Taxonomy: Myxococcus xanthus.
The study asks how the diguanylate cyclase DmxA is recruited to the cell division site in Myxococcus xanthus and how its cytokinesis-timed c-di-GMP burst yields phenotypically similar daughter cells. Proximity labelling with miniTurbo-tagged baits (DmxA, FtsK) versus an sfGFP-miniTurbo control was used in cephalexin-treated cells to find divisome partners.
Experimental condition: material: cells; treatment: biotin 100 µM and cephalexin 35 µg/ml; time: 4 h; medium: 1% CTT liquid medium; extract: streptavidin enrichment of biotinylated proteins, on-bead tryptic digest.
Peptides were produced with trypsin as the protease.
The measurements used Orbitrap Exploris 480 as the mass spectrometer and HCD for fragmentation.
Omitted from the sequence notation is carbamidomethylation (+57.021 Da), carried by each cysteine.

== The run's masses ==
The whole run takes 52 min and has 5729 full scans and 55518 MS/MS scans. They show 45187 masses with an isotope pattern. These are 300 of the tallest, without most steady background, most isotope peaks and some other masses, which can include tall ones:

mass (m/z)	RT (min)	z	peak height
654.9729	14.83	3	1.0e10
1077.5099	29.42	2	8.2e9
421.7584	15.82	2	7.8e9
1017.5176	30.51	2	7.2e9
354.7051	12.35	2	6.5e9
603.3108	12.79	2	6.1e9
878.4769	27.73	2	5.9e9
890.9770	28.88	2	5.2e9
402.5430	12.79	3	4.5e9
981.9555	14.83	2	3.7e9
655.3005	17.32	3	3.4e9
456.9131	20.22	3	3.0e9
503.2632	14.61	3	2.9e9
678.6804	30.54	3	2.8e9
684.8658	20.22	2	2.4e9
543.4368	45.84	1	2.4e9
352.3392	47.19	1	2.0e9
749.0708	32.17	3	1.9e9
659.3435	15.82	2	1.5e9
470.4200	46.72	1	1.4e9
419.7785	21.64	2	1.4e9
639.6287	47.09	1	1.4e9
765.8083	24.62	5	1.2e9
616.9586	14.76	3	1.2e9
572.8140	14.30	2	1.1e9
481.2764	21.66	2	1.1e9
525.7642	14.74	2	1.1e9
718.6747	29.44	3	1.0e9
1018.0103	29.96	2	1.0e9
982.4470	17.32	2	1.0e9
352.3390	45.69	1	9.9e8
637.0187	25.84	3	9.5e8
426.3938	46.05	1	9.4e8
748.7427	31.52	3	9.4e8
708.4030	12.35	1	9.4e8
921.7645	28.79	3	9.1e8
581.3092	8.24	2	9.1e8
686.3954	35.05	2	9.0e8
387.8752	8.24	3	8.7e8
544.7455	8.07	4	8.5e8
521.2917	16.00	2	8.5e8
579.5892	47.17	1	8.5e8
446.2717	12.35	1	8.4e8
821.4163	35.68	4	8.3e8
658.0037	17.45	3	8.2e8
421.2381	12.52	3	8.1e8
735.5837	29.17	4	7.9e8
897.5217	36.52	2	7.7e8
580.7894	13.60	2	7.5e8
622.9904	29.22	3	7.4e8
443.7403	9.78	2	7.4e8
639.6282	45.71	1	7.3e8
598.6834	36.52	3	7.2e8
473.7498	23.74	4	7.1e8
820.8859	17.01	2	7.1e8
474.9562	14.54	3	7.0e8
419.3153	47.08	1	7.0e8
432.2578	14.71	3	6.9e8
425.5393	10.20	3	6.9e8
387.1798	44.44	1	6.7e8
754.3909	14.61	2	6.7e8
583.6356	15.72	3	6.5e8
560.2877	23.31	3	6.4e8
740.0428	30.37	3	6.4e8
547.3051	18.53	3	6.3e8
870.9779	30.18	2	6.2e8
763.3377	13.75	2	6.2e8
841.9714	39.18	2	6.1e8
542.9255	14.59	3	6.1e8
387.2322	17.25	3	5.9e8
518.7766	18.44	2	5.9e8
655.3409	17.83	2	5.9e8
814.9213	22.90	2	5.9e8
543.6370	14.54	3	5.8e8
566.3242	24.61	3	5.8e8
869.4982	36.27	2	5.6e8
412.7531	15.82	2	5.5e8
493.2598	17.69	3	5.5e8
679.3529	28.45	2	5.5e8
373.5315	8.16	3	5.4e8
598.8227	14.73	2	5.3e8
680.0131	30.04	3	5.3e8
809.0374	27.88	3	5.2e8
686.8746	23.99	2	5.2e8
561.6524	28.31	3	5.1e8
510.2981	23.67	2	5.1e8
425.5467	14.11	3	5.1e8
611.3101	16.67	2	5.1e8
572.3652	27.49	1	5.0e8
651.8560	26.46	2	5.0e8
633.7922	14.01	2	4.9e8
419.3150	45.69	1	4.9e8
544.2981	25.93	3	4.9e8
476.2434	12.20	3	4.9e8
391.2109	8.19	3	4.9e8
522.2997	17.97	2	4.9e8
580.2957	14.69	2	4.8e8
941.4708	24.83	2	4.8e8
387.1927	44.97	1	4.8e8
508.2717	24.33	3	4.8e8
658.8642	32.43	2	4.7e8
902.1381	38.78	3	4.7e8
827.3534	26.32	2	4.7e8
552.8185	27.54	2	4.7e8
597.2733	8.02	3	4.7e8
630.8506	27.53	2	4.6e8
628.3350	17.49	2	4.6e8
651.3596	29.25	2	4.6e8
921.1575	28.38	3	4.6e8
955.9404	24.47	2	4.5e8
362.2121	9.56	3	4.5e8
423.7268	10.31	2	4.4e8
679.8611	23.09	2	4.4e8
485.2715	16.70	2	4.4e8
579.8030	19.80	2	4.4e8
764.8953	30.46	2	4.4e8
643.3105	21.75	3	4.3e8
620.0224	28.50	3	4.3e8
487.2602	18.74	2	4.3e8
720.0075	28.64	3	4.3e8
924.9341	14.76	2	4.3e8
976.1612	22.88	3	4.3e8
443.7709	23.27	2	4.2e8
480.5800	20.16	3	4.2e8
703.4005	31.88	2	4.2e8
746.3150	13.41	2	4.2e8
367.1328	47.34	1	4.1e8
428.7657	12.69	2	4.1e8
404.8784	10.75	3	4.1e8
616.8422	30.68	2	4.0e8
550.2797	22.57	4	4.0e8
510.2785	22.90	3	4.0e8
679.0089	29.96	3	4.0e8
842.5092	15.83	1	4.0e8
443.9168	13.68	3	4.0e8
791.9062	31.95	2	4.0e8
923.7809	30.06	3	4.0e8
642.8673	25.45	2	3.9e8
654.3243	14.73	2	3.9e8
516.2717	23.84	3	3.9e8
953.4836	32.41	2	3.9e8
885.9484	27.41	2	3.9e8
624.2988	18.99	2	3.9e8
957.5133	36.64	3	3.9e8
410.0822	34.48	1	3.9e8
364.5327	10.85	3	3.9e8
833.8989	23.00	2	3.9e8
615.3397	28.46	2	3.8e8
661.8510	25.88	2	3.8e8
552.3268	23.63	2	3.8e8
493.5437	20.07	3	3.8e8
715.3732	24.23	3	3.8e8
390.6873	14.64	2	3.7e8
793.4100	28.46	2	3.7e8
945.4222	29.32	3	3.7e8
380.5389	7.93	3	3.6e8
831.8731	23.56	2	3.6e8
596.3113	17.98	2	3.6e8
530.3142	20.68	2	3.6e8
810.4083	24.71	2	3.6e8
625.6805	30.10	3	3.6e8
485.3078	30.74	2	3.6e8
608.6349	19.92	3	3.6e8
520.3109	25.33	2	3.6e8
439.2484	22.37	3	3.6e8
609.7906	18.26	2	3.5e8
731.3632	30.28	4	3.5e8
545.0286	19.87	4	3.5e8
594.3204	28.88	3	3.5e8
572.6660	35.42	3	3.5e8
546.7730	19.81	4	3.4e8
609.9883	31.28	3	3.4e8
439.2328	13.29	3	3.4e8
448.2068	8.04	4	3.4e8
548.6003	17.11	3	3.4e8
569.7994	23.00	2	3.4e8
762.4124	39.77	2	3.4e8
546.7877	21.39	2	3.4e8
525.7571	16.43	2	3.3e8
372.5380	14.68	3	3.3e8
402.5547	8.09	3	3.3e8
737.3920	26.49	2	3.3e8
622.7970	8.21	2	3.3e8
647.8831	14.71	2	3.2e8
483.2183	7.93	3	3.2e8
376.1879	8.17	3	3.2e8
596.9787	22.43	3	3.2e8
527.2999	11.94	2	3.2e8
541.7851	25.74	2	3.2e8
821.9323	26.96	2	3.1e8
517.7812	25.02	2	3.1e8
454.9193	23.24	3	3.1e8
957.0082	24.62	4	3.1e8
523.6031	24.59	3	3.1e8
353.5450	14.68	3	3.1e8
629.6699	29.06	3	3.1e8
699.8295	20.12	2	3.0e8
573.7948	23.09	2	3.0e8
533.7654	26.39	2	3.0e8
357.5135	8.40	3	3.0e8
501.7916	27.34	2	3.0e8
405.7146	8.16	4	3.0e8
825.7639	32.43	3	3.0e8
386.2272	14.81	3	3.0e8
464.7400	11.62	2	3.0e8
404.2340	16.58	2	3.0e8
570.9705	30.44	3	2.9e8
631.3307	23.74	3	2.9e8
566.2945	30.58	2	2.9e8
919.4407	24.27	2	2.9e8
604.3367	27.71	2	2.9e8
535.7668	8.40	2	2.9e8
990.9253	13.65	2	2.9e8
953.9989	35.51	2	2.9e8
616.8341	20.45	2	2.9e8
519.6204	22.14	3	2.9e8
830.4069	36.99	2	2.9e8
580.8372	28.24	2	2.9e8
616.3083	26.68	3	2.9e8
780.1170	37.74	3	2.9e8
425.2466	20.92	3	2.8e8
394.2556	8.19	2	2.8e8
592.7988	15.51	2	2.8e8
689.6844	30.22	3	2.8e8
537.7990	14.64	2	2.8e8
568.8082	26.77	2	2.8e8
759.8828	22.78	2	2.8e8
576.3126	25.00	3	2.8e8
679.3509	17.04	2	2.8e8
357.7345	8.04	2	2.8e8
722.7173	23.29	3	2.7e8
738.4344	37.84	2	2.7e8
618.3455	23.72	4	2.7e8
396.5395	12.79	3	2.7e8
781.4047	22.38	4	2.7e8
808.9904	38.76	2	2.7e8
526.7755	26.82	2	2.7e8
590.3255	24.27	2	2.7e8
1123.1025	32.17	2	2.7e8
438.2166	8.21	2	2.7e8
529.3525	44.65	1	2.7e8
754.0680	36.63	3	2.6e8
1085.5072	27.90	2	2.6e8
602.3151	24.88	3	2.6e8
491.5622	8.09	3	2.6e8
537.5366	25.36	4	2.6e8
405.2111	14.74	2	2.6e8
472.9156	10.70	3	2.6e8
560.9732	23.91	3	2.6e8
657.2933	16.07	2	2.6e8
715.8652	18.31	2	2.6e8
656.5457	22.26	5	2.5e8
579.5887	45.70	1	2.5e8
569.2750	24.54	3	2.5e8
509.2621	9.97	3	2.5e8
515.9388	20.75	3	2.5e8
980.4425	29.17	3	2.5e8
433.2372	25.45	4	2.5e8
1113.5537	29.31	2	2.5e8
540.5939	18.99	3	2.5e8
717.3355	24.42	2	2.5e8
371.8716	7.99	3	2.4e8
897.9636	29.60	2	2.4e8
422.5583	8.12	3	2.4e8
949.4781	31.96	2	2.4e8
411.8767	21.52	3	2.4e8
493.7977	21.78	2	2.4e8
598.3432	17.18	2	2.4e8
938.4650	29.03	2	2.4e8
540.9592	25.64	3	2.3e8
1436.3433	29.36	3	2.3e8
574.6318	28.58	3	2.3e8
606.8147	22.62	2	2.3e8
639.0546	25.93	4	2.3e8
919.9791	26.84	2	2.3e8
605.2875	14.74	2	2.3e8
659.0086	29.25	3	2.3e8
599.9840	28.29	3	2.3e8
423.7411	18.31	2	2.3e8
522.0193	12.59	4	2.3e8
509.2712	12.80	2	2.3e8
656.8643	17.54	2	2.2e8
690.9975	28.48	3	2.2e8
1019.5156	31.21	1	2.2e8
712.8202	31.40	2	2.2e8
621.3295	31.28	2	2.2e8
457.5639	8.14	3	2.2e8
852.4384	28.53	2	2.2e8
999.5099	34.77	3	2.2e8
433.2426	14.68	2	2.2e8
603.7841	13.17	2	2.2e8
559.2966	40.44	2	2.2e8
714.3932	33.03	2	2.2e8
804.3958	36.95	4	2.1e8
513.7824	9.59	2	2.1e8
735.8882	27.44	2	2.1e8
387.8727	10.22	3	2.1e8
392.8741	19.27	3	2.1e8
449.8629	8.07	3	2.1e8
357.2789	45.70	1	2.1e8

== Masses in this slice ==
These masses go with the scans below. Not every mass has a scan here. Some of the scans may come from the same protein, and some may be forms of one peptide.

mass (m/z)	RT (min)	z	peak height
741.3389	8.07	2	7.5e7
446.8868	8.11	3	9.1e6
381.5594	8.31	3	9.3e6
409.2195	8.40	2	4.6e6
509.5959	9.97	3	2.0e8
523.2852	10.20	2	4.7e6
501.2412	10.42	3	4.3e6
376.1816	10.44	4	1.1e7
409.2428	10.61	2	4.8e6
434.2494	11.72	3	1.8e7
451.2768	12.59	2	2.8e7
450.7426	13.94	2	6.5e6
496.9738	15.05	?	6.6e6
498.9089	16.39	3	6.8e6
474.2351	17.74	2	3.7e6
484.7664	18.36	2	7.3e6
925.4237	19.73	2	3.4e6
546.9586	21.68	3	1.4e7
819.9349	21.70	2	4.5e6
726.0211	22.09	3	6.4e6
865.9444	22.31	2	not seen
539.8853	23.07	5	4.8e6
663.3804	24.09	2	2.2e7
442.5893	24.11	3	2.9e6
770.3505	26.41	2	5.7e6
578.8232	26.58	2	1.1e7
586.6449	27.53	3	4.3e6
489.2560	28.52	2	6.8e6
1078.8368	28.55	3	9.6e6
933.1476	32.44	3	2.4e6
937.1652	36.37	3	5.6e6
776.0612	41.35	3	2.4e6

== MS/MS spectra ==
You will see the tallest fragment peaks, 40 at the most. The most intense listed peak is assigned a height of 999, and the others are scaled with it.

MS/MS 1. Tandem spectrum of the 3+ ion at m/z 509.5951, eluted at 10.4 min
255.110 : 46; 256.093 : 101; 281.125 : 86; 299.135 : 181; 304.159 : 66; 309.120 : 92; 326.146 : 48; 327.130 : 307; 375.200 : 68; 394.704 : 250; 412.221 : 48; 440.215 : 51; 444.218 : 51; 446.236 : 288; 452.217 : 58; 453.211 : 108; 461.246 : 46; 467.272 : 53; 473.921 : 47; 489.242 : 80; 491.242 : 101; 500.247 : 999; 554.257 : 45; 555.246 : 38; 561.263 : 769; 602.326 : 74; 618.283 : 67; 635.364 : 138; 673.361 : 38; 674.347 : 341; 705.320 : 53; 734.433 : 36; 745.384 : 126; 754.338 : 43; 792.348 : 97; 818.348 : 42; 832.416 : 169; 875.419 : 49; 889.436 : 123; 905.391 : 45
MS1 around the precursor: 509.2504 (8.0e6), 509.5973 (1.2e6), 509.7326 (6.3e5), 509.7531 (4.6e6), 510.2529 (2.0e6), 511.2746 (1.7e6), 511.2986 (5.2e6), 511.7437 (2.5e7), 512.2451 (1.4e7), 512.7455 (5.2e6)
Leading candidate: not identified
Some peaks fit a peptide that may have been co-isolated: ARPAAPAVSSGAADER (3+, m/z 509.26): y2 304.159, b5 467.272, y5 561.263, y6 618.283, b7 635.364, y7 705.320, b8 734.433, y8 792.348

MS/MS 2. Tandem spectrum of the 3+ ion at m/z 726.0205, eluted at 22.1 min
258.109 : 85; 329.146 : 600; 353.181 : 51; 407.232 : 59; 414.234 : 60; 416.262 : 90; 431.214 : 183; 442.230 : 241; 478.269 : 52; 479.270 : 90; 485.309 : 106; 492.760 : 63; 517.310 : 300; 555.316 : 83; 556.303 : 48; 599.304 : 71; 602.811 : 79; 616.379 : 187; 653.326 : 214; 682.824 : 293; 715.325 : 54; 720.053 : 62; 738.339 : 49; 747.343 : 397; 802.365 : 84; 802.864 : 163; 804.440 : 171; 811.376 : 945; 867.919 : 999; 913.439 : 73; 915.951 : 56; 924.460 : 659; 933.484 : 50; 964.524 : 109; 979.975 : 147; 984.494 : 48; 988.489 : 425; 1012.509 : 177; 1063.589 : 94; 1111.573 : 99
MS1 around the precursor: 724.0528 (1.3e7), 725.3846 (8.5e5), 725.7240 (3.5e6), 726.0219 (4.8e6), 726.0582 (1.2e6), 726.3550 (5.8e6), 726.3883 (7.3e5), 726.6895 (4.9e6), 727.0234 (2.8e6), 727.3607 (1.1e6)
Leading candidate: AEQLLQECRDEGMVTAIGR (99%)
Marked peaks:
y4 416.262
y5 517.310
y6 616.379
y8 804.440
y9 933.484
y11(2+) 602.811
y12(2+) 682.824
y13(2+) 747.343
y14(2+) 811.376
y15(2+) 867.919
y16(2+) 924.460
y17(2+) 988.489
b3 329.146
b4 442.230
b5 555.316
b12(2+) 715.325
y13-H2O(2+) 738.339
y14-H2O(2+) 802.365
y14-NH3(2+) 802.864
y16-NH3(2+) 915.951
y17-NH3(2+) 979.975
a4 414.234
int. EQ 258.109

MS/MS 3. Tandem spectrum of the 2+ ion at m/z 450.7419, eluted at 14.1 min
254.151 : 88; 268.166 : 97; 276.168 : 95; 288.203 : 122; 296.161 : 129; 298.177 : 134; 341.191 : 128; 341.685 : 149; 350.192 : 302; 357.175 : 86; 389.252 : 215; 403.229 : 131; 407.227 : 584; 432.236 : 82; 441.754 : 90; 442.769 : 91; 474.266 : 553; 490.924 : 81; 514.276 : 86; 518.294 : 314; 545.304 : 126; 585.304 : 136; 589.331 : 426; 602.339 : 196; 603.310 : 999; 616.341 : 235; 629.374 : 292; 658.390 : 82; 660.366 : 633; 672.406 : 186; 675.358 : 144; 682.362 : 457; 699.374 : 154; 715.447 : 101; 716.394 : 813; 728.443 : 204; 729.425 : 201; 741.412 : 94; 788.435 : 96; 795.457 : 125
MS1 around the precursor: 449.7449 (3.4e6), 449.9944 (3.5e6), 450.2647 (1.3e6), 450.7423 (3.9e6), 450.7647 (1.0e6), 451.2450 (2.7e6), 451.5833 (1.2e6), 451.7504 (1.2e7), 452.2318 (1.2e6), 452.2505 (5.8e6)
Leading candidate: SPLEAVER (99%)
Marked peaks:
y3 403.229
y4 474.266
y5 603.310
y6 716.394
y7(2+) 407.227
b3 298.177
y5-H2O 585.304
y6-NH3 699.374

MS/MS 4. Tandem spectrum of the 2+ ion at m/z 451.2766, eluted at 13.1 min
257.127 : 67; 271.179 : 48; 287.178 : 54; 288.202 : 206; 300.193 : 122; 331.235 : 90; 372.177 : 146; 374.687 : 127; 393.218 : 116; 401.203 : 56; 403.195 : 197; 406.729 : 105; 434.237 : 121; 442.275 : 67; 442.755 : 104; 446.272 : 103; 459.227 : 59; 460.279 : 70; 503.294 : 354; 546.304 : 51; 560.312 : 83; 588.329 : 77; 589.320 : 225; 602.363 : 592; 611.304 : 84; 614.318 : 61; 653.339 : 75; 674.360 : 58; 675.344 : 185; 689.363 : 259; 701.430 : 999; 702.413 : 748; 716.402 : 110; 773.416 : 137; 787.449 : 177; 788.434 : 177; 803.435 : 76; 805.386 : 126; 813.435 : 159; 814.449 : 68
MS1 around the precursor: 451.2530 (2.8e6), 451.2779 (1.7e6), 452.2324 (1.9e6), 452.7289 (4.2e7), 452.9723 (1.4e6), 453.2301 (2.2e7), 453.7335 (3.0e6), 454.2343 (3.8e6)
Leading candidate: TVVVTVQR (90%)
Marked peaks:
y4 503.294
y5 602.363
y6 701.430
b3 300.193
precursor-H2O(2+) 442.275
precursor-NH3(2+) 442.755

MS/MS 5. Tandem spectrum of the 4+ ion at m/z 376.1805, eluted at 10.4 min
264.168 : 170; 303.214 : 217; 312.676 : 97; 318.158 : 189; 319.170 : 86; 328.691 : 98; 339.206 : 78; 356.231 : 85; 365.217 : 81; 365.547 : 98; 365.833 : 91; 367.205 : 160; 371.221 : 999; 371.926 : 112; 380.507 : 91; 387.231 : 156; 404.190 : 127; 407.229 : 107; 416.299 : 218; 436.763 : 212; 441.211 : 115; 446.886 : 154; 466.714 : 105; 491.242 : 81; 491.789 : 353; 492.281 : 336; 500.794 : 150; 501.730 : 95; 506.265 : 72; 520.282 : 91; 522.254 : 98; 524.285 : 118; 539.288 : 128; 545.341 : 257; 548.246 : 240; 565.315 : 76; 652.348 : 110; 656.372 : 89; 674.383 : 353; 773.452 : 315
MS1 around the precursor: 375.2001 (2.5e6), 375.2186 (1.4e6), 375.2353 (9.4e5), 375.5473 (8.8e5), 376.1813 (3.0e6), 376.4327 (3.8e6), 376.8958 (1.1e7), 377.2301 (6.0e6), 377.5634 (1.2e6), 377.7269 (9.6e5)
Leading candidate: YKAHVEDHDYPK (99%)
Marked peaks:
y3 407.229
y4 522.254
y8(2+) 501.730
y9(3+) 380.507
y10(3+) 404.190
y11(3+) 446.886
b9(2+) 548.246
b9(3+) 365.833
a2 264.168
precursor-NH3(4+) 371.926
Likely interfering peptide: KQVVEELKR (3+, m/z 376.90): y2 303.214, b3 356.231, y3 416.299, y4 545.341, y5 674.383, y6 773.452

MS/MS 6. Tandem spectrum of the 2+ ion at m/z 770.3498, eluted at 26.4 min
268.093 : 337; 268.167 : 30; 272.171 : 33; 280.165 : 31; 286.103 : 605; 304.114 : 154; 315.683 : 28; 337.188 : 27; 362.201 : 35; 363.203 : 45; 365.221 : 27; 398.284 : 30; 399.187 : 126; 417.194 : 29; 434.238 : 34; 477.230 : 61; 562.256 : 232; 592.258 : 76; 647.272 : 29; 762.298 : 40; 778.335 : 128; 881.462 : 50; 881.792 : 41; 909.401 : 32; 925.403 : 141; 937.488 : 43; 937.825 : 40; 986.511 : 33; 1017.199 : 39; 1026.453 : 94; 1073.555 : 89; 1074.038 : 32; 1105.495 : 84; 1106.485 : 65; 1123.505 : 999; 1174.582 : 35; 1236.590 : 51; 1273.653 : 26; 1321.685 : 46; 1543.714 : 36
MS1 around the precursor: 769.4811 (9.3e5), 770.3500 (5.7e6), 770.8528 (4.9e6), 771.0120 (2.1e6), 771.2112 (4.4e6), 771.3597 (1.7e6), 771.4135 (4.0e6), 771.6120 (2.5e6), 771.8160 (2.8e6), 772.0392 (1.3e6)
Leading candidate: DSTLPTFWDDNTK (99%)
Marked peaks:
y3 362.201
y4 477.230
y5 592.258
y6 778.335
y7 925.403
y8 1026.453
y9 1123.505
y9(2+) 562.256
y10 1236.590
b3 304.114
b4 417.194
y9-H2O 1105.495
y9-NH3 1106.485
b3-H2O 286.103
b4-H2O 399.187

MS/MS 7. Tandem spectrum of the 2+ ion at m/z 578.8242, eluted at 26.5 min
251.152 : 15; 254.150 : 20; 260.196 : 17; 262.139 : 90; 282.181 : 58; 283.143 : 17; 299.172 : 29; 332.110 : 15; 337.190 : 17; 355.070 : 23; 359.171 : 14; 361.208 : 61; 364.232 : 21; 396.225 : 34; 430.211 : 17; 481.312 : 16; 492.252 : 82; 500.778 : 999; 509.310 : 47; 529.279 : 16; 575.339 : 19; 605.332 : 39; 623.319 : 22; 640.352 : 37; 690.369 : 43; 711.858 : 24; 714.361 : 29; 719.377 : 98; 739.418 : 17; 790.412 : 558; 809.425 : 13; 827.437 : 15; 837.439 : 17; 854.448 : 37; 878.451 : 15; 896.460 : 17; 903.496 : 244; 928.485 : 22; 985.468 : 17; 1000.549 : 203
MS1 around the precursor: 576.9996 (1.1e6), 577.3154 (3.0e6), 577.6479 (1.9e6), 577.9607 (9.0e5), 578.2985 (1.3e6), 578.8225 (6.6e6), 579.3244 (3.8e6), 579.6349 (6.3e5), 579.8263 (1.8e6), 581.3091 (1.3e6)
Leading candidate: GVPLANLMVDK (99%)
Marked peaks:
y2 262.139
y3 361.208
y4 492.252
y5 605.332
y6 719.377
y7 790.412
y8 903.496
y9 1000.549
y9(2+) 500.778
b3 254.150
int. PLA 282.181
int. LAN 299.172
int. PLAN 396.225
int. ANLM 430.211
int. PLANL 509.310
int. PLANLM 640.352

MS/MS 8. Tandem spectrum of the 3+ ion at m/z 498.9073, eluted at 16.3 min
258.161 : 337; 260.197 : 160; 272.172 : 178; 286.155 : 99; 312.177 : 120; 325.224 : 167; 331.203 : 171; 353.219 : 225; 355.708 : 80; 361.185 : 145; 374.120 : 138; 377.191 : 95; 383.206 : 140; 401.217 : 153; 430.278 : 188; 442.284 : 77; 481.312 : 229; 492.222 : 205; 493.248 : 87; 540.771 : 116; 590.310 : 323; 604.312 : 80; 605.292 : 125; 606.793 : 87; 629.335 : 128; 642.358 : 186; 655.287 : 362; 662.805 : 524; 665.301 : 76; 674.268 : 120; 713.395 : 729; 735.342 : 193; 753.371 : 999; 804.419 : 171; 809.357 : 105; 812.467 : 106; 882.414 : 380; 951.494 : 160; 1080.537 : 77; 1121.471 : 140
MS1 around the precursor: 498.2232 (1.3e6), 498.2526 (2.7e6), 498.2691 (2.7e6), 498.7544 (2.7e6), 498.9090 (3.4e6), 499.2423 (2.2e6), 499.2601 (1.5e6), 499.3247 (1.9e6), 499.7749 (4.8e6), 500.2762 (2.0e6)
Leading candidate: GIDEEFTVREDGK (99%)
Marked peaks:
y5 604.312
y7 804.419
y8 951.494
y9 1080.537
y9(2+) 540.771
y10(2+) 605.292
y11(2+) 662.805
Likely interfering peptide: LEYCVGVR (2+, m/z 498.25): y4 430.278, y5 590.310, b5 665.301, y6 753.371, y7 882.414

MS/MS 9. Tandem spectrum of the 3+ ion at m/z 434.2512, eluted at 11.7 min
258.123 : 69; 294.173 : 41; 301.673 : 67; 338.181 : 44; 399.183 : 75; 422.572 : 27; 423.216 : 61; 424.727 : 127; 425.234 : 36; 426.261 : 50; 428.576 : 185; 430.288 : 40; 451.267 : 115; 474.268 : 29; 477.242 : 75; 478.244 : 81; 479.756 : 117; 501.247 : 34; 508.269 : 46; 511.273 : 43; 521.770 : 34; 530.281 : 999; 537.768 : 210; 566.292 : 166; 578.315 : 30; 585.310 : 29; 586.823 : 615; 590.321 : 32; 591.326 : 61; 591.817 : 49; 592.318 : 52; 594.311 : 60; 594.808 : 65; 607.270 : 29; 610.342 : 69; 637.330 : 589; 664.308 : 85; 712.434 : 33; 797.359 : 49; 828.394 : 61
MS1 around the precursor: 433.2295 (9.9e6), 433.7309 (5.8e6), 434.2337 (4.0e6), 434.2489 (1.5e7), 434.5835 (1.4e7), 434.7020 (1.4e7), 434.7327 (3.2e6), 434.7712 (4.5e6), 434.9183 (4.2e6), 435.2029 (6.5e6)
Leading candidate: KITINEGDRVR (99%)
Marked peaks:
y3 430.288
y5(2+) 301.673
y7(2+) 423.216
y8(2+) 479.756
y9(2+) 530.281
y10(2+) 586.823
y5-NH3 585.310
y7-NH3 828.394
y9-NH3(2+) 521.770
y10-NH3(2+) 578.315
precursor-NH3(3+) 428.576
Likely interfering peptide: ACADIYR (2+, m/z 434.70): y2 338.181, y3 451.267, y4 566.292, y5 637.330, y6 797.359

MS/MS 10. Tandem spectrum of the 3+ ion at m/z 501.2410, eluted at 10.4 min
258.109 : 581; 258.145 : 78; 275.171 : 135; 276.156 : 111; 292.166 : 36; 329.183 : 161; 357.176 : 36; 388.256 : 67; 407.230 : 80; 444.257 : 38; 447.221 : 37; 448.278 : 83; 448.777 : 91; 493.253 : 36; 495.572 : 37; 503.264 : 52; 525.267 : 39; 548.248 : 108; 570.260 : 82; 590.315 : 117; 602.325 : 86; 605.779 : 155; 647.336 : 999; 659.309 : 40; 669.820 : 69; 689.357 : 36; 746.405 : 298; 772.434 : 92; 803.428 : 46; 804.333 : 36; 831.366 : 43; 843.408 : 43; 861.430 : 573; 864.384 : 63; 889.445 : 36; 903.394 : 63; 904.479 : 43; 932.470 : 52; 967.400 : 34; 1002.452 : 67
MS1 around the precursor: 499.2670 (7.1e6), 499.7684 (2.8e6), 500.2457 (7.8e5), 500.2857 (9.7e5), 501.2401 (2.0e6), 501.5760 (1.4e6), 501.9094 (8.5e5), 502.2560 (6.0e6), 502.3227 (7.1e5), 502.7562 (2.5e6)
Leading candidate: YKAHVEDHDYPK (99%)
Marked peaks:
y3 407.230
y5 659.309
y7 903.394
y8 1002.452
y9(2+) 570.260
y10(2+) 605.779
y11(2+) 669.820
b2 292.166
b7 843.408
b9(2+) 548.248
precursor-NH3(3+) 495.572

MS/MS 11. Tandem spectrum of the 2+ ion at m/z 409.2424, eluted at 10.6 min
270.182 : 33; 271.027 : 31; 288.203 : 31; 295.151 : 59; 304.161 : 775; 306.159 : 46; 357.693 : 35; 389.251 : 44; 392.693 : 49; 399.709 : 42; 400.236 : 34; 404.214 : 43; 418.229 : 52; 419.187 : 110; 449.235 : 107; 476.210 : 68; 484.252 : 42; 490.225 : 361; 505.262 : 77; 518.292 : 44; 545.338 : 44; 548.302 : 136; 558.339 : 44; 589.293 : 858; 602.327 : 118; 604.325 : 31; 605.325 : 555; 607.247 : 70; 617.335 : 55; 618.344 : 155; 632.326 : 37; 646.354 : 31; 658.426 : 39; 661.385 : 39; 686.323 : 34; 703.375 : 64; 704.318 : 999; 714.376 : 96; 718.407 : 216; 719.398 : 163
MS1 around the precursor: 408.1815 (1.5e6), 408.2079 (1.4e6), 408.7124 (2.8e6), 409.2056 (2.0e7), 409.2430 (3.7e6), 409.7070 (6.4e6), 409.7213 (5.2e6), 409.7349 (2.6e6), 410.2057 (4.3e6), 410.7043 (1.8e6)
Leading candidate: VGIVTSNK (90%)
Marked peaks:
y4 449.235
y5 548.302
y6 661.385
y7 718.407
b3 270.182
precursor-H2O(2+) 400.236
Likely interfering peptide: IDVADER (2+, m/z 409.21): y2 304.161, y3 419.187, y4 490.225, y5 589.293, y6 704.318

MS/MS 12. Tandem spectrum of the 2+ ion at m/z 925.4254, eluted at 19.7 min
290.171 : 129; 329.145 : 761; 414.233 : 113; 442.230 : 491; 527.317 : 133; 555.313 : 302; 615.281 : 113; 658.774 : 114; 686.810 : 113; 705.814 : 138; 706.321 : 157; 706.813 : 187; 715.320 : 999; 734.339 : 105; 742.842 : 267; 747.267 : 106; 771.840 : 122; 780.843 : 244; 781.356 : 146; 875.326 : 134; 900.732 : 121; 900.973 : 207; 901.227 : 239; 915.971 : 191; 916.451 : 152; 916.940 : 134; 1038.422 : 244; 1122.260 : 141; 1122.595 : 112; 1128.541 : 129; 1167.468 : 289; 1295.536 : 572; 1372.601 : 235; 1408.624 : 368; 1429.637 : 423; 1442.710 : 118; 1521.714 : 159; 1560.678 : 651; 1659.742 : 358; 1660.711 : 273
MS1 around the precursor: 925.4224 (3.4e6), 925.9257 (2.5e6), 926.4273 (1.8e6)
Compared with scan 2, the neutral mass is about 326.20 Da lighter. Recurring here: scan 2's b3, b4, b5 and b12(2+). Moved by the same mass: scan 2's y6 to 290.171 (y3 here).
Leading candidate: AEQLLQECRDEGMVTA (99%)
Marked peaks:
y3 290.171
y9 1038.422
y10 1167.468
y11 1295.536
y12 1408.624
y13 1521.714
b3 329.145
b4 442.230
b5 555.313
b9 1128.541
b11 1372.601
b11(2+) 686.810
b12 1429.637
b12(2+) 715.320
b13 1560.678
b13(2+) 780.843
b14 1659.742
b12-H2O(2+) 706.321
b12-NH3(2+) 706.813
b13-H2O(2+) 771.840
a4 414.233
a5 527.317

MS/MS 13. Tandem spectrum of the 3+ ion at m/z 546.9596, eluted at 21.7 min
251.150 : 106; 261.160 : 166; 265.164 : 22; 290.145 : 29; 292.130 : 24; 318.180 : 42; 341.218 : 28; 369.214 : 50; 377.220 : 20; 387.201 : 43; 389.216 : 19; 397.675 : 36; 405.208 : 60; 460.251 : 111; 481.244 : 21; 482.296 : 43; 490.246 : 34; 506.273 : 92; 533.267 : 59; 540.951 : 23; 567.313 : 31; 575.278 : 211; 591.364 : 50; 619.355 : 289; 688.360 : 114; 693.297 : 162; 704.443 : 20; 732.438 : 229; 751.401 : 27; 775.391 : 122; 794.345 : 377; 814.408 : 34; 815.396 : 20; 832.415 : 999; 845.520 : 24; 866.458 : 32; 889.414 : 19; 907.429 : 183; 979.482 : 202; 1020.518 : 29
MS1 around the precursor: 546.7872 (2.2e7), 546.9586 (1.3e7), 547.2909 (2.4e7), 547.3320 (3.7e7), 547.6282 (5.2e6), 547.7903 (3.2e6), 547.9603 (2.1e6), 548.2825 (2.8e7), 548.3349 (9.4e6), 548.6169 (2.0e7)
Leading candidate: HLPTGIIITCQTER (99%)
Marked peaks:
y3 405.208
y4 533.267
y5 693.297
y6 794.345
y6(2+) 397.675
y7 907.429
y8 1020.518
y13(2+) 751.401
b2 251.150
b5 506.273
b6 619.355
b7 732.438
b8 845.520
y3-H2O 387.201
y7-H2O 889.414
a6 591.364
a7 704.443
precursor-H2O(3+) 540.951
int. LPTG 369.214
int. PTGII 482.296
Likely interfering peptide: LFGSIDAVDR (2+, m/z 546.79): b2 261.160, y2 290.145, b3 318.180, y3 389.216, y4 460.251, y5 575.278, y6 688.360, y7 775.391, y8 832.415, y9 979.482

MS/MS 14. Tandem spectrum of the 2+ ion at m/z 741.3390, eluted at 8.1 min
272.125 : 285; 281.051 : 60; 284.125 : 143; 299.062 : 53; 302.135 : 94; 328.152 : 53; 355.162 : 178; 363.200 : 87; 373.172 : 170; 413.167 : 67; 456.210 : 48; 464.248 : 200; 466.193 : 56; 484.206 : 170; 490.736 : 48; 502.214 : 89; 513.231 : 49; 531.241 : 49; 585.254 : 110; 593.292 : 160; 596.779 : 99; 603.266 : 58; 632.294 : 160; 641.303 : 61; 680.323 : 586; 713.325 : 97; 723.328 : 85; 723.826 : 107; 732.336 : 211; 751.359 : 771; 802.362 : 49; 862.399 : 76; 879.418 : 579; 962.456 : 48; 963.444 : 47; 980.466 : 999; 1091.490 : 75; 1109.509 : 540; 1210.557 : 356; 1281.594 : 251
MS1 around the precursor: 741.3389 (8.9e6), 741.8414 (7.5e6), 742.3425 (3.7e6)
Leading candidate: AEATETQASETSTR (99%)
Marked peaks:
y3 363.200
y4 464.248
y5 593.292
y6 680.323
y7 751.359
y8 879.418
y9 980.466
y9(2+) 490.736
y10 1109.509
y11 1210.557
y12 1281.594
y12(2+) 641.303
b3 272.125
b4 373.172
b5 502.214
b6 603.266
b8 802.362
y8-NH3 862.399
y9-H2O 962.456
y9-NH3 963.444
y10-H2O 1091.490
y11-H2O(2+) 596.779
y12-H2O(2+) 632.294
b4-H2O 355.162
b5-H2O 484.206
b6-H2O 585.254
precursor-H2O(2+) 732.336
int. EAT-H2O 284.125
int. EAT 302.135

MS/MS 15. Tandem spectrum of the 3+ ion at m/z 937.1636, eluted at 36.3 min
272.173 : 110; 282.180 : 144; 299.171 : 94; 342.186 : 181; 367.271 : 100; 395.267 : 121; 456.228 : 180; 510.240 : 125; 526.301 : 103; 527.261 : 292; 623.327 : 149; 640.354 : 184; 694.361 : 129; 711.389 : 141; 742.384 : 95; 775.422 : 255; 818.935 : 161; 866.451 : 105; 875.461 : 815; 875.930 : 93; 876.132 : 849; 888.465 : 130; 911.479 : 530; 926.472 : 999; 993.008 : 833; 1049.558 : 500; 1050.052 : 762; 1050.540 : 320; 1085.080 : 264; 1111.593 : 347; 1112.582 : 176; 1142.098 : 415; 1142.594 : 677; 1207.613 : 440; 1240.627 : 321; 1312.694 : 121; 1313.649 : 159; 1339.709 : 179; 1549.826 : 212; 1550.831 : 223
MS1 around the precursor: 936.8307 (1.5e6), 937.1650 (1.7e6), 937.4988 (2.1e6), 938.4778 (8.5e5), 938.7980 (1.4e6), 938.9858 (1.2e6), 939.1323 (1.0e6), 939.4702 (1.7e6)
Leading candidate: no peptide assigned

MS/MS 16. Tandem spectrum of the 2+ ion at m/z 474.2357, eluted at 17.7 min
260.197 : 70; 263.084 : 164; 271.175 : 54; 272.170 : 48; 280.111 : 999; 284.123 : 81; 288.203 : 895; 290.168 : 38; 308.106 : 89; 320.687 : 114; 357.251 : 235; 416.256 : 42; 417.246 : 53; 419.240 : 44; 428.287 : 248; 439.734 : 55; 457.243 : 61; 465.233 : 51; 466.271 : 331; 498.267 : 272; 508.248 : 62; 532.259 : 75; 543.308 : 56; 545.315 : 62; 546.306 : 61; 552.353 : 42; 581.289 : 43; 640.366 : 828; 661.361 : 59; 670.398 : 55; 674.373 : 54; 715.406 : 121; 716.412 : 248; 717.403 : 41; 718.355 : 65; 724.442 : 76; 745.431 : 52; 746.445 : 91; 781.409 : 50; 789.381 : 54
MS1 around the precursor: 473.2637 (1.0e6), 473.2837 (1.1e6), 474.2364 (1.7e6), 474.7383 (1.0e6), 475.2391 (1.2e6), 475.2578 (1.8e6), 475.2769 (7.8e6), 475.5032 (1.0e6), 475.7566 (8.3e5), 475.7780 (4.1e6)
Leading candidate: CFPDAPLK (99%)
Marked peaks:
y2 260.197
y3 357.251
y4 428.287
y5 543.308
y6 640.366
y6(2+) 320.687
b2 308.106
a2 280.111
precursor-H2O(2+) 465.233
int. PDA 284.123

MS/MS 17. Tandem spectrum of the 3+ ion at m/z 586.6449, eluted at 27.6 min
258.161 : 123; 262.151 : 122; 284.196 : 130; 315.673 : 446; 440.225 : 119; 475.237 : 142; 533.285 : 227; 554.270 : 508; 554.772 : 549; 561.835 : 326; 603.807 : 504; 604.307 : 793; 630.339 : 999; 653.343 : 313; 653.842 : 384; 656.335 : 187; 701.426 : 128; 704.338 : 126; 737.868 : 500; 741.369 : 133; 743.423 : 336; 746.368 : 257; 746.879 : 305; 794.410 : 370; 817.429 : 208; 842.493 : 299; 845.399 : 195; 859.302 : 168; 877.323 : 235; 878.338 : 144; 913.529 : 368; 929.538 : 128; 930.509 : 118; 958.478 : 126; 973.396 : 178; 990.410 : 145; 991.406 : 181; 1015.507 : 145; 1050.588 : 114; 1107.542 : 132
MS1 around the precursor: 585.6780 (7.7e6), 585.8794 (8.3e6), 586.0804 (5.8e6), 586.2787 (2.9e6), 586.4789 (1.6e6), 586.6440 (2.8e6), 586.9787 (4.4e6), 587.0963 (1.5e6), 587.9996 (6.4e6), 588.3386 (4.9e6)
Leading candidate: GLLYCTHAVLPGMVAR (99%)
Marked peaks:
y5 533.285
y6 630.339
y6(2+) 315.673
y7 743.423
y8 842.493
y9 913.529
y10 1050.588
y12(2+) 656.335
y13(2+) 737.868
y14(2+) 794.410
b3 284.196
b7 845.399
b9 1015.507

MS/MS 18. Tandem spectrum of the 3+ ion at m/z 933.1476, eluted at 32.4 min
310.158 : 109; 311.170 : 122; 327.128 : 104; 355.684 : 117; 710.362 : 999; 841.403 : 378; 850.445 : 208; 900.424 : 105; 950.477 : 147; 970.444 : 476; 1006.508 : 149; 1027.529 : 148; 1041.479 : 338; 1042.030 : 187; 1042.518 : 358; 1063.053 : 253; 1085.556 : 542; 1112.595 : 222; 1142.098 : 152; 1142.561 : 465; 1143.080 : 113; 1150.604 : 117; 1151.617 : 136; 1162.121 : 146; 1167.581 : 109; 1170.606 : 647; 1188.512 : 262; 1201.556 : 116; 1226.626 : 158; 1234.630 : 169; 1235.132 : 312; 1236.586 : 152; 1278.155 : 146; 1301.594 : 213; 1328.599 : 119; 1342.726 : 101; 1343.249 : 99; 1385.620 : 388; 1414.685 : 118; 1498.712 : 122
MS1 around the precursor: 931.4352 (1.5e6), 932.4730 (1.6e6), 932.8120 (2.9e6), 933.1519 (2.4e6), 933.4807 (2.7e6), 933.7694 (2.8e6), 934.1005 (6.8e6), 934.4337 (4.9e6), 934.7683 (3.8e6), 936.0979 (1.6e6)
Leading candidate: unassigned
Some peaks fit a peptide that may have been co-isolated: GIALGCEQAGCALLGGETAEMPGFYAR (3+, m/z 933.77): y6 710.362, y7 841.403, b9 900.424, y8 970.444, y9 1041.479, b12 1188.512, b13 1301.594, y12 1328.599, y13 1385.620, b14 1414.685

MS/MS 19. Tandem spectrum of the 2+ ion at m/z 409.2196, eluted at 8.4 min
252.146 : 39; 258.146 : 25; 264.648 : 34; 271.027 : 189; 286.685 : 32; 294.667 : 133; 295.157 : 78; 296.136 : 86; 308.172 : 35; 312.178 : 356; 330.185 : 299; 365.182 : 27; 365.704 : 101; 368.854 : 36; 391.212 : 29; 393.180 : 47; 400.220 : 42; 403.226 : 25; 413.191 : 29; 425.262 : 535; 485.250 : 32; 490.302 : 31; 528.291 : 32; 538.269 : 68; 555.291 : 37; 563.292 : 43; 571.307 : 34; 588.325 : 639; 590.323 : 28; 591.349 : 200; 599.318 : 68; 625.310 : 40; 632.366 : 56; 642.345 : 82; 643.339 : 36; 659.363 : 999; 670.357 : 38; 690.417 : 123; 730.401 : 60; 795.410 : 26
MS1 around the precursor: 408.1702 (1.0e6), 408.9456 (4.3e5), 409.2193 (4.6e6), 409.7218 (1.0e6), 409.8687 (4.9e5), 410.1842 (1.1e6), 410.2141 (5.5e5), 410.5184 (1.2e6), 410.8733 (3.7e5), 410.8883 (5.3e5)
Leading candidate: SAAYIHR (99%)
Marked peaks:
y2 312.178
y3 425.262
y4 588.325
y4(2+) 294.667
y5 659.363
y5(2+) 330.185
y6 730.401
y6(2+) 365.704
b4 393.180
b6-H2O 625.310
a4 365.182
int. AYIH 485.250

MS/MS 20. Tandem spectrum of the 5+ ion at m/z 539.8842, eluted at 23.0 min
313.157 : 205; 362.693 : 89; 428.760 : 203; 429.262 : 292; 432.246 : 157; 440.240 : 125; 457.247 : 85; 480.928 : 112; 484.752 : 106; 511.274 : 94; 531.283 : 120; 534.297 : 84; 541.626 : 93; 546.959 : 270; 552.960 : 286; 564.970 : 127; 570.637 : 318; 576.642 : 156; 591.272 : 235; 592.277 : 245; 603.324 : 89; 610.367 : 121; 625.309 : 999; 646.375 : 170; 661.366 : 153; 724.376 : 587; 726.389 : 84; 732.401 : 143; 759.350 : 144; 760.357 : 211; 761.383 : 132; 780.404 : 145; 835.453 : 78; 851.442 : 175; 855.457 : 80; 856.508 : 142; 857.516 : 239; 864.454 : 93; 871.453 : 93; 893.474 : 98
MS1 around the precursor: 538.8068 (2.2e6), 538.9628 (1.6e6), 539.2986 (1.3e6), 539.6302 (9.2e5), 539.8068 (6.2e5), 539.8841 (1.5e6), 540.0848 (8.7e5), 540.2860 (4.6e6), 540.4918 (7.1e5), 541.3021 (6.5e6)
Leading candidate: no confident match

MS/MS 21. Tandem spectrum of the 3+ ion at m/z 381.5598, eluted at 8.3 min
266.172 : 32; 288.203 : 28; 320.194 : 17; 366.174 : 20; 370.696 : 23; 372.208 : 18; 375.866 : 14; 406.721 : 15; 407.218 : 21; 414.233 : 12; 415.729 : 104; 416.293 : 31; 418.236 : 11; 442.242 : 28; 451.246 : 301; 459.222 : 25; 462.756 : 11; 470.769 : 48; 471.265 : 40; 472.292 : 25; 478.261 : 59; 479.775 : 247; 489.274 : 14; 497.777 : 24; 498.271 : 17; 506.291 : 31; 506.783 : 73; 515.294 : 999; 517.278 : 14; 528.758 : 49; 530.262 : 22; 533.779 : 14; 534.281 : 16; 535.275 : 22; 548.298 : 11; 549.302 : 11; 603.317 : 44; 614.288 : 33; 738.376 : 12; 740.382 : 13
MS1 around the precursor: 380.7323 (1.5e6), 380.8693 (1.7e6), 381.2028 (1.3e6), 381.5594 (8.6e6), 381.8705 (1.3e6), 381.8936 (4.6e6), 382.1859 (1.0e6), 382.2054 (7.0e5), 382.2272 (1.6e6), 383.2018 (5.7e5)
Leading candidate: IAQREELRK (90%)
Marked peaks:
y3 416.293
y7(2+) 479.775
y8(2+) 515.294
y7-H2O(2+) 470.769
y7-NH3(2+) 471.265
y8-H2O(2+) 506.291
y8-NH3(2+) 506.783

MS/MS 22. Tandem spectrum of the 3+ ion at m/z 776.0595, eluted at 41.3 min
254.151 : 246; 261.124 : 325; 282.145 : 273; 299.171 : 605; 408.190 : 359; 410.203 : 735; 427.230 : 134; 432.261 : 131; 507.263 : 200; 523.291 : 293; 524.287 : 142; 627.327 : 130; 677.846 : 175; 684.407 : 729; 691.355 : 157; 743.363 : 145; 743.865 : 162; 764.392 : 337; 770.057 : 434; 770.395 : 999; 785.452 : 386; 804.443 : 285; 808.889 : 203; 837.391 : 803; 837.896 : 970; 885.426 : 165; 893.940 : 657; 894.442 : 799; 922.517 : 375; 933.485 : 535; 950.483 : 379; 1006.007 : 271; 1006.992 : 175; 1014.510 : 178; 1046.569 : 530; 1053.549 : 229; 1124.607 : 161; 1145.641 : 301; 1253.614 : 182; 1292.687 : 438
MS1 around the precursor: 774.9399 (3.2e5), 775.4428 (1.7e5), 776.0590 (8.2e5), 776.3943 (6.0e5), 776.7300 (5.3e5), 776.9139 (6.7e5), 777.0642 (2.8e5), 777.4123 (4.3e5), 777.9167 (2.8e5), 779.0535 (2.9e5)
Leading candidate: QGIQLLGMMTEAMHTPLLADR (99%)
Marked peaks:
y6 684.407
y7 785.452
y8 922.517
y9 1053.549
y10 1124.607
y11 1253.614
y11(2+) 627.327
y12(2+) 677.846
y13(2+) 743.363
y14(2+) 808.889
y15(2+) 837.391
y16(2+) 893.940
y17(2+) 950.483
y18(2+) 1014.510
b3 299.171
b4 427.230
y16-NH3(2+) 885.426
y18-NH3(2+) 1006.007
b3-NH3 282.145
b4-NH3 410.203
b5-NH3 523.291
precursor-H2O(3+) 770.057
precursor-NH3(3+) 770.395
y13(2+)+i 743.865
y15(2+)+i 837.896
y16(2+)+i 894.442

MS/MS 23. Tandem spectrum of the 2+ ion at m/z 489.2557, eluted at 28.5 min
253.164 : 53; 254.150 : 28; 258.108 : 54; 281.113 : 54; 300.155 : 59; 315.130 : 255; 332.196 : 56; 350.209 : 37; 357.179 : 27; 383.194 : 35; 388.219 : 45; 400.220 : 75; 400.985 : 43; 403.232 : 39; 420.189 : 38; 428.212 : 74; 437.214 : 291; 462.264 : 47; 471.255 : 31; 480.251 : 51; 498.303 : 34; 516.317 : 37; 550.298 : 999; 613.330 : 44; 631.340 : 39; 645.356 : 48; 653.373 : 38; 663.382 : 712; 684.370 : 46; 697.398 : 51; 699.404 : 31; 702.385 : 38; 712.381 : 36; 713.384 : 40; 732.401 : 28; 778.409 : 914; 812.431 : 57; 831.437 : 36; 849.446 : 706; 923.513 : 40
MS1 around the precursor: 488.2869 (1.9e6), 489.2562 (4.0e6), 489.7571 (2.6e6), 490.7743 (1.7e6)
Leading candidate: ENAILFDR (80%) or other (20%)
Marked peaks:
y3 437.214
y4 550.298
y5 663.382
y5(2+) 332.196
b3 315.130
b4 428.212
y3-NH3 420.189
y7-NH3 831.437
a4 400.220
precursor-H2O(2+) 480.251

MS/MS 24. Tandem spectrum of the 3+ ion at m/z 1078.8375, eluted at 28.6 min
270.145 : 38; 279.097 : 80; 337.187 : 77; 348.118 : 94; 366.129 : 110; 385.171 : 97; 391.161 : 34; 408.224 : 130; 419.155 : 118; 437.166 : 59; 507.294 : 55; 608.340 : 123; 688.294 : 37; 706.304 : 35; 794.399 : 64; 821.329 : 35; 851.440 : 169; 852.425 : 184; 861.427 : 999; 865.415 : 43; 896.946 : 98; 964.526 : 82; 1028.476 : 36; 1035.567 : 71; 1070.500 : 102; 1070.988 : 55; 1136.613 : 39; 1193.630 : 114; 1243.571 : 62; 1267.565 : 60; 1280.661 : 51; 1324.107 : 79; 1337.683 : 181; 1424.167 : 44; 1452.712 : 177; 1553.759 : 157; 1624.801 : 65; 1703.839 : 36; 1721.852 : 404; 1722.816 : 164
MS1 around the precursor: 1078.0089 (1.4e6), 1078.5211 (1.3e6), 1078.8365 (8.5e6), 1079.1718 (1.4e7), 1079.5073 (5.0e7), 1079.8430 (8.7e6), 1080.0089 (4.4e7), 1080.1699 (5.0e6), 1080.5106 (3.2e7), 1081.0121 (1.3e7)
Leading candidate: STAQSLLDYVPHGATTEGYGGTYATQENFR (60%) or other (40%)
Marked peaks:
y7 865.415
y8 1028.476
y11 1243.571
y23(2+) 1267.565
y24(2+) 1324.107
y26(2+) 1424.167
b16-H2O 1624.801
Likely interfering peptide: YDSAPATDGSGTALGWTVAWK (2+, m/z 1077.51): b2 279.097, b3 366.129, b4 437.166, b7 706.304, b8 821.329

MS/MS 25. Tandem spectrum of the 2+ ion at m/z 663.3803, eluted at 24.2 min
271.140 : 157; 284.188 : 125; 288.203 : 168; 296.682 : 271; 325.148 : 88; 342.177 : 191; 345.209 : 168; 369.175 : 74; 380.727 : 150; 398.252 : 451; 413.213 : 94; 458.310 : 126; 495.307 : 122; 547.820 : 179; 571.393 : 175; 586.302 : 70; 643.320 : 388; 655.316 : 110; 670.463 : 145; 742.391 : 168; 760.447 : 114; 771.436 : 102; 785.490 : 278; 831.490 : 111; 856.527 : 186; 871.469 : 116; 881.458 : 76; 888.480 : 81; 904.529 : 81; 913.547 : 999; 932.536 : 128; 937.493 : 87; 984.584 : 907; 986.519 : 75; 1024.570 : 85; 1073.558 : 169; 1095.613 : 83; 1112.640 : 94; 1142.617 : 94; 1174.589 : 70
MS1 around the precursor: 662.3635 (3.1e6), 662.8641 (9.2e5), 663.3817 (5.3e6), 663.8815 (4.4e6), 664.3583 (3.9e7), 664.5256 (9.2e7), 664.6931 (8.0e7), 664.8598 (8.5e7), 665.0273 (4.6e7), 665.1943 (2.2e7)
Leading candidate: AAAQAGADVIAVIR (99%)
Marked peaks:
y2 288.203
y4 458.310
y5 571.393
y6 670.463
y7 785.490
y8 856.527
y9 913.547
y10 984.584
y11 1112.640
b4 342.177
b5 413.213
y11-NH3 1095.613
y11-H2O(2+) 547.820
b4-NH3 325.148
int. AAQ 271.140

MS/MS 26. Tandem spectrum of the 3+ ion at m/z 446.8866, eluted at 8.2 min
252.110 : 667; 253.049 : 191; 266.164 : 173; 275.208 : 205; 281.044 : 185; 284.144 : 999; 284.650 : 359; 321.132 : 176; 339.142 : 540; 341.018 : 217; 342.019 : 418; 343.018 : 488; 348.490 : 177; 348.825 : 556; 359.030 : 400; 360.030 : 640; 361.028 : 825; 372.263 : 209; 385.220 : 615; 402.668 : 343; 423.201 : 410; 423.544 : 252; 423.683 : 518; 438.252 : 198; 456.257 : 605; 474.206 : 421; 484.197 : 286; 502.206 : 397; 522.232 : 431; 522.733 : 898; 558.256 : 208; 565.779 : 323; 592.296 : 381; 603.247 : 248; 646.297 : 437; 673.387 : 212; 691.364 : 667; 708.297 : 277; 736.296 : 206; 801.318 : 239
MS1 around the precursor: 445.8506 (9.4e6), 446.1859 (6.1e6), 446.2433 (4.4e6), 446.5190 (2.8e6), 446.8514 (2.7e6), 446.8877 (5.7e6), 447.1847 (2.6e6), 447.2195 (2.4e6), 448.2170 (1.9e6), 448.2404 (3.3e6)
Leading candidate: AHVEDHDYPKK (90%)
Marked peaks:
y2 275.208
y3 372.263
y9(2+) 565.779
b7(2+) 402.668
b8(2+) 484.197

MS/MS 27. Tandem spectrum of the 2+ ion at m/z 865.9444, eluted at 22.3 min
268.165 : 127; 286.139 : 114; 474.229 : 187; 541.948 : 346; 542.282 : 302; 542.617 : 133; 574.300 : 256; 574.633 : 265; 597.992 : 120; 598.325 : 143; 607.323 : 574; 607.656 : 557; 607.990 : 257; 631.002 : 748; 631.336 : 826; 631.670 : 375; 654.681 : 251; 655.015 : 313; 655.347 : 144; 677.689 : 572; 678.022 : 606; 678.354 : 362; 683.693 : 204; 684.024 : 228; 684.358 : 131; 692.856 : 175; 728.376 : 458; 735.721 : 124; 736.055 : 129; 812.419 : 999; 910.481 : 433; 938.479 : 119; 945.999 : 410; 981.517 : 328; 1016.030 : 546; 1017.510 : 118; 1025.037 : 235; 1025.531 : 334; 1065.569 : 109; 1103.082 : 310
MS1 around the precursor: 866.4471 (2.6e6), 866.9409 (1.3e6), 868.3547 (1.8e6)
Leading candidate: LLSEGVDTVTEIPSDR (60%) or other (40%)
Marked peaks:
y4 474.229
y9 1017.510

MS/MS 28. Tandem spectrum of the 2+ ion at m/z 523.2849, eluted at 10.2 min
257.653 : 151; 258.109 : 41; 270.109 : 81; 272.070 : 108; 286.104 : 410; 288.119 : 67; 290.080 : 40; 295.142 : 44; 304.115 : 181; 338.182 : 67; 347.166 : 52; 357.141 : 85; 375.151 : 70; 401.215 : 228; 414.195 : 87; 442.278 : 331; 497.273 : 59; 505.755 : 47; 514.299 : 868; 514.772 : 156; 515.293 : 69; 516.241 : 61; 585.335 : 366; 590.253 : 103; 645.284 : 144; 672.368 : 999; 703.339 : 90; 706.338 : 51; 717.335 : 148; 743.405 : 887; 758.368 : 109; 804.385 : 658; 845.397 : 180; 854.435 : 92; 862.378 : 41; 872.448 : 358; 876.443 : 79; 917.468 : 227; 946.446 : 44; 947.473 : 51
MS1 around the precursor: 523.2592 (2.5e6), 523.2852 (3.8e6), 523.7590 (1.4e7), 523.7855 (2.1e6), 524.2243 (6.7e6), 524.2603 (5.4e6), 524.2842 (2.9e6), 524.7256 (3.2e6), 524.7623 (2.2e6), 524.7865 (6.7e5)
Leading candidate: KITINEGDR (99%)
Marked peaks:
y3 347.166
y5 590.253
y6 703.339
y7 804.385
y8 917.468
precursor-NH3(2+) 514.772
Likely interfering peptide: ECIEDPER (2+, m/z 524.22): b2 290.080, y3 401.215, y4 516.241, y5 645.284, y6 758.368

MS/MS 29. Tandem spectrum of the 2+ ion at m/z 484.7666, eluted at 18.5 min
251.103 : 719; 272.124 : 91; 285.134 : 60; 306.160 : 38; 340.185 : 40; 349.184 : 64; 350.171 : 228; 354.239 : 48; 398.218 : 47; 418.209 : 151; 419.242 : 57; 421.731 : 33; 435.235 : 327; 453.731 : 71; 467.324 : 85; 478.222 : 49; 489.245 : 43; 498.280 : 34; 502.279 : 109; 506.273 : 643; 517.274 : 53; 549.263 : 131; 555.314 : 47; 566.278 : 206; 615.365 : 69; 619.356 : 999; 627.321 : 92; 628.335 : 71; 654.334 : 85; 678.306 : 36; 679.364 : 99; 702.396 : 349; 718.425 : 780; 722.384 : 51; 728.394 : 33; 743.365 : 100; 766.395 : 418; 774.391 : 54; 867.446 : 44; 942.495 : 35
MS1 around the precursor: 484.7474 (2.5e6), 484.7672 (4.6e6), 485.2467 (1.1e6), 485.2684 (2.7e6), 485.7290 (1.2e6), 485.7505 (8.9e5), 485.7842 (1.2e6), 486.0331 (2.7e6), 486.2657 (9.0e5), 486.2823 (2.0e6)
Leading candidate: SYVLAPYR (90%)
Marked peaks:
y3 435.235
y4 506.273
y5 619.356
y6 718.425
b2 251.103
b3 350.171
y3-NH3 418.209
y4-NH3 489.245

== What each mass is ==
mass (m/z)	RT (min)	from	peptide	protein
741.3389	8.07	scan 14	AEATETQASETSTR	rpsQ
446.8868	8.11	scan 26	AHVEDHDYPKK	rpsQ
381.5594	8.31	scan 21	IAQREELRK	D-lysine 5,6-aminomutase subunit alpha (A0AAE6KTP2)
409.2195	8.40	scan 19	SAAYIHR	D-lysine 5,6-aminomutase subunit alpha (A0AAE6KTP2)
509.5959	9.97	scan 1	unknown	-
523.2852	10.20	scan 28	KITINEGDR	rpsQ
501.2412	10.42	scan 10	YKAHVEDHDYPK	rpsQ
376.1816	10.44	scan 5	YKAHVEDHDYPK	rpsQ
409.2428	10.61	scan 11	VGIVTSNK	rpsQ
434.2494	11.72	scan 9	KITINEGDRVR	rpsQ
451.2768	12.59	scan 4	TVVVTVQR	rpsQ
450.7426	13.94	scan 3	SPLEAVER	D-lysine 5,6-aminomutase subunit alpha (A0AAE6KTP2)
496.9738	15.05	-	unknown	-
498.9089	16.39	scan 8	GIDEEFTVREDGK	D-lysine 5,6-aminomutase subunit alpha (A0AAE6KTP2)
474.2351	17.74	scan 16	CFPDAPLK	D-lysine 5,6-aminomutase subunit alpha (A0AAE6KTP2)
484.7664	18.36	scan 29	SYVLAPYR	prfB
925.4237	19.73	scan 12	AEQLLQECRDEGMVTA	D-lysine 5,6-aminomutase subunit alpha (A0AAE6KTP2)
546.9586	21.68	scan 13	HLPTGIIITCQTER	prfB
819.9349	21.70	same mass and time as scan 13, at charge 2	HLPTGIIITCQTER	prfB
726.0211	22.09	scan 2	AEQLLQECRDEGMVTAIGR	D-lysine 5,6-aminomutase subunit alpha (A0AAE6KTP2)
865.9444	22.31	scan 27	LLSEGVDTVTEIPSDR (uncertain)	Type I polyketide synthase (A0A7Y4IGI6), if the peptide is right
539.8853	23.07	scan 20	unknown	-
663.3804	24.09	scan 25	AAAQAGADVIAVIR	D-lysine 5,6-aminomutase subunit alpha (A0AAE6KTP2)
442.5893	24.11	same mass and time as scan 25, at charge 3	AAAQAGADVIAVIR	D-lysine 5,6-aminomutase subunit alpha (A0AAE6KTP2)
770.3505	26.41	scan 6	DSTLPTFWDDNTK	prfB
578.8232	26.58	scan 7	GVPLANLMVDK	D-lysine 5,6-aminomutase subunit alpha (A0AAE6KTP2)
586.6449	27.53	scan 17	GLLYCTHAVLPGMVAR	NADP-dependent 3-hydroxy acid dehydrogenase (A0AAE6G6T6)
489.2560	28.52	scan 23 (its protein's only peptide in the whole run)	ENAILFDR (uncertain)	Lipoprotein (A0AAE6FYW2), if the peptide is right (rests on one peptide)
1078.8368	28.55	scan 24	STAQSLLDYVPHGATTEGYGGTYATQENFR (uncertain)	D-lysine 5,6-aminomutase subunit alpha (A0AAE6KTP2), if the peptide is right
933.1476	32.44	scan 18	unknown	-
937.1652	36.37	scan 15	unknown	-
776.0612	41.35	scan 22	QGIQLLGMMTEAMHTPLLADR	D-lysine 5,6-aminomutase subunit alpha (A0AAE6KTP2)

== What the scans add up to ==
- Scans 2, 3, 7, 8, 12, 16, 19, 21, 22 and 25: 10 peptides of D-lysine 5,6-aminomutase subunit alpha (BHS09_21640, A0AAE6KTP2). These scans cover residues 54-64, 89-96, 135-143, 171-184, 363-370, 401-421, 427-433, 437-449 and 461-479 of its 516 residues. Scan 24 may belong here too.
- Scans 4, 5, 9, 10, 11, 14, 26 and 28: 7 peptides of Small ribosomal subunit protein uS17 (rpsQ, Q1D766). These scans cover residues 6-19, 26-33, 37-44 and 61-83 of its 108 residues.
- Scans 6, 13 and 29: 3 peptides of Peptide chain release factor 2 (prfB, A0A7Y4MQE9). These scans cover residues 35-47, 260-273 and 320-327 of its 370 residues.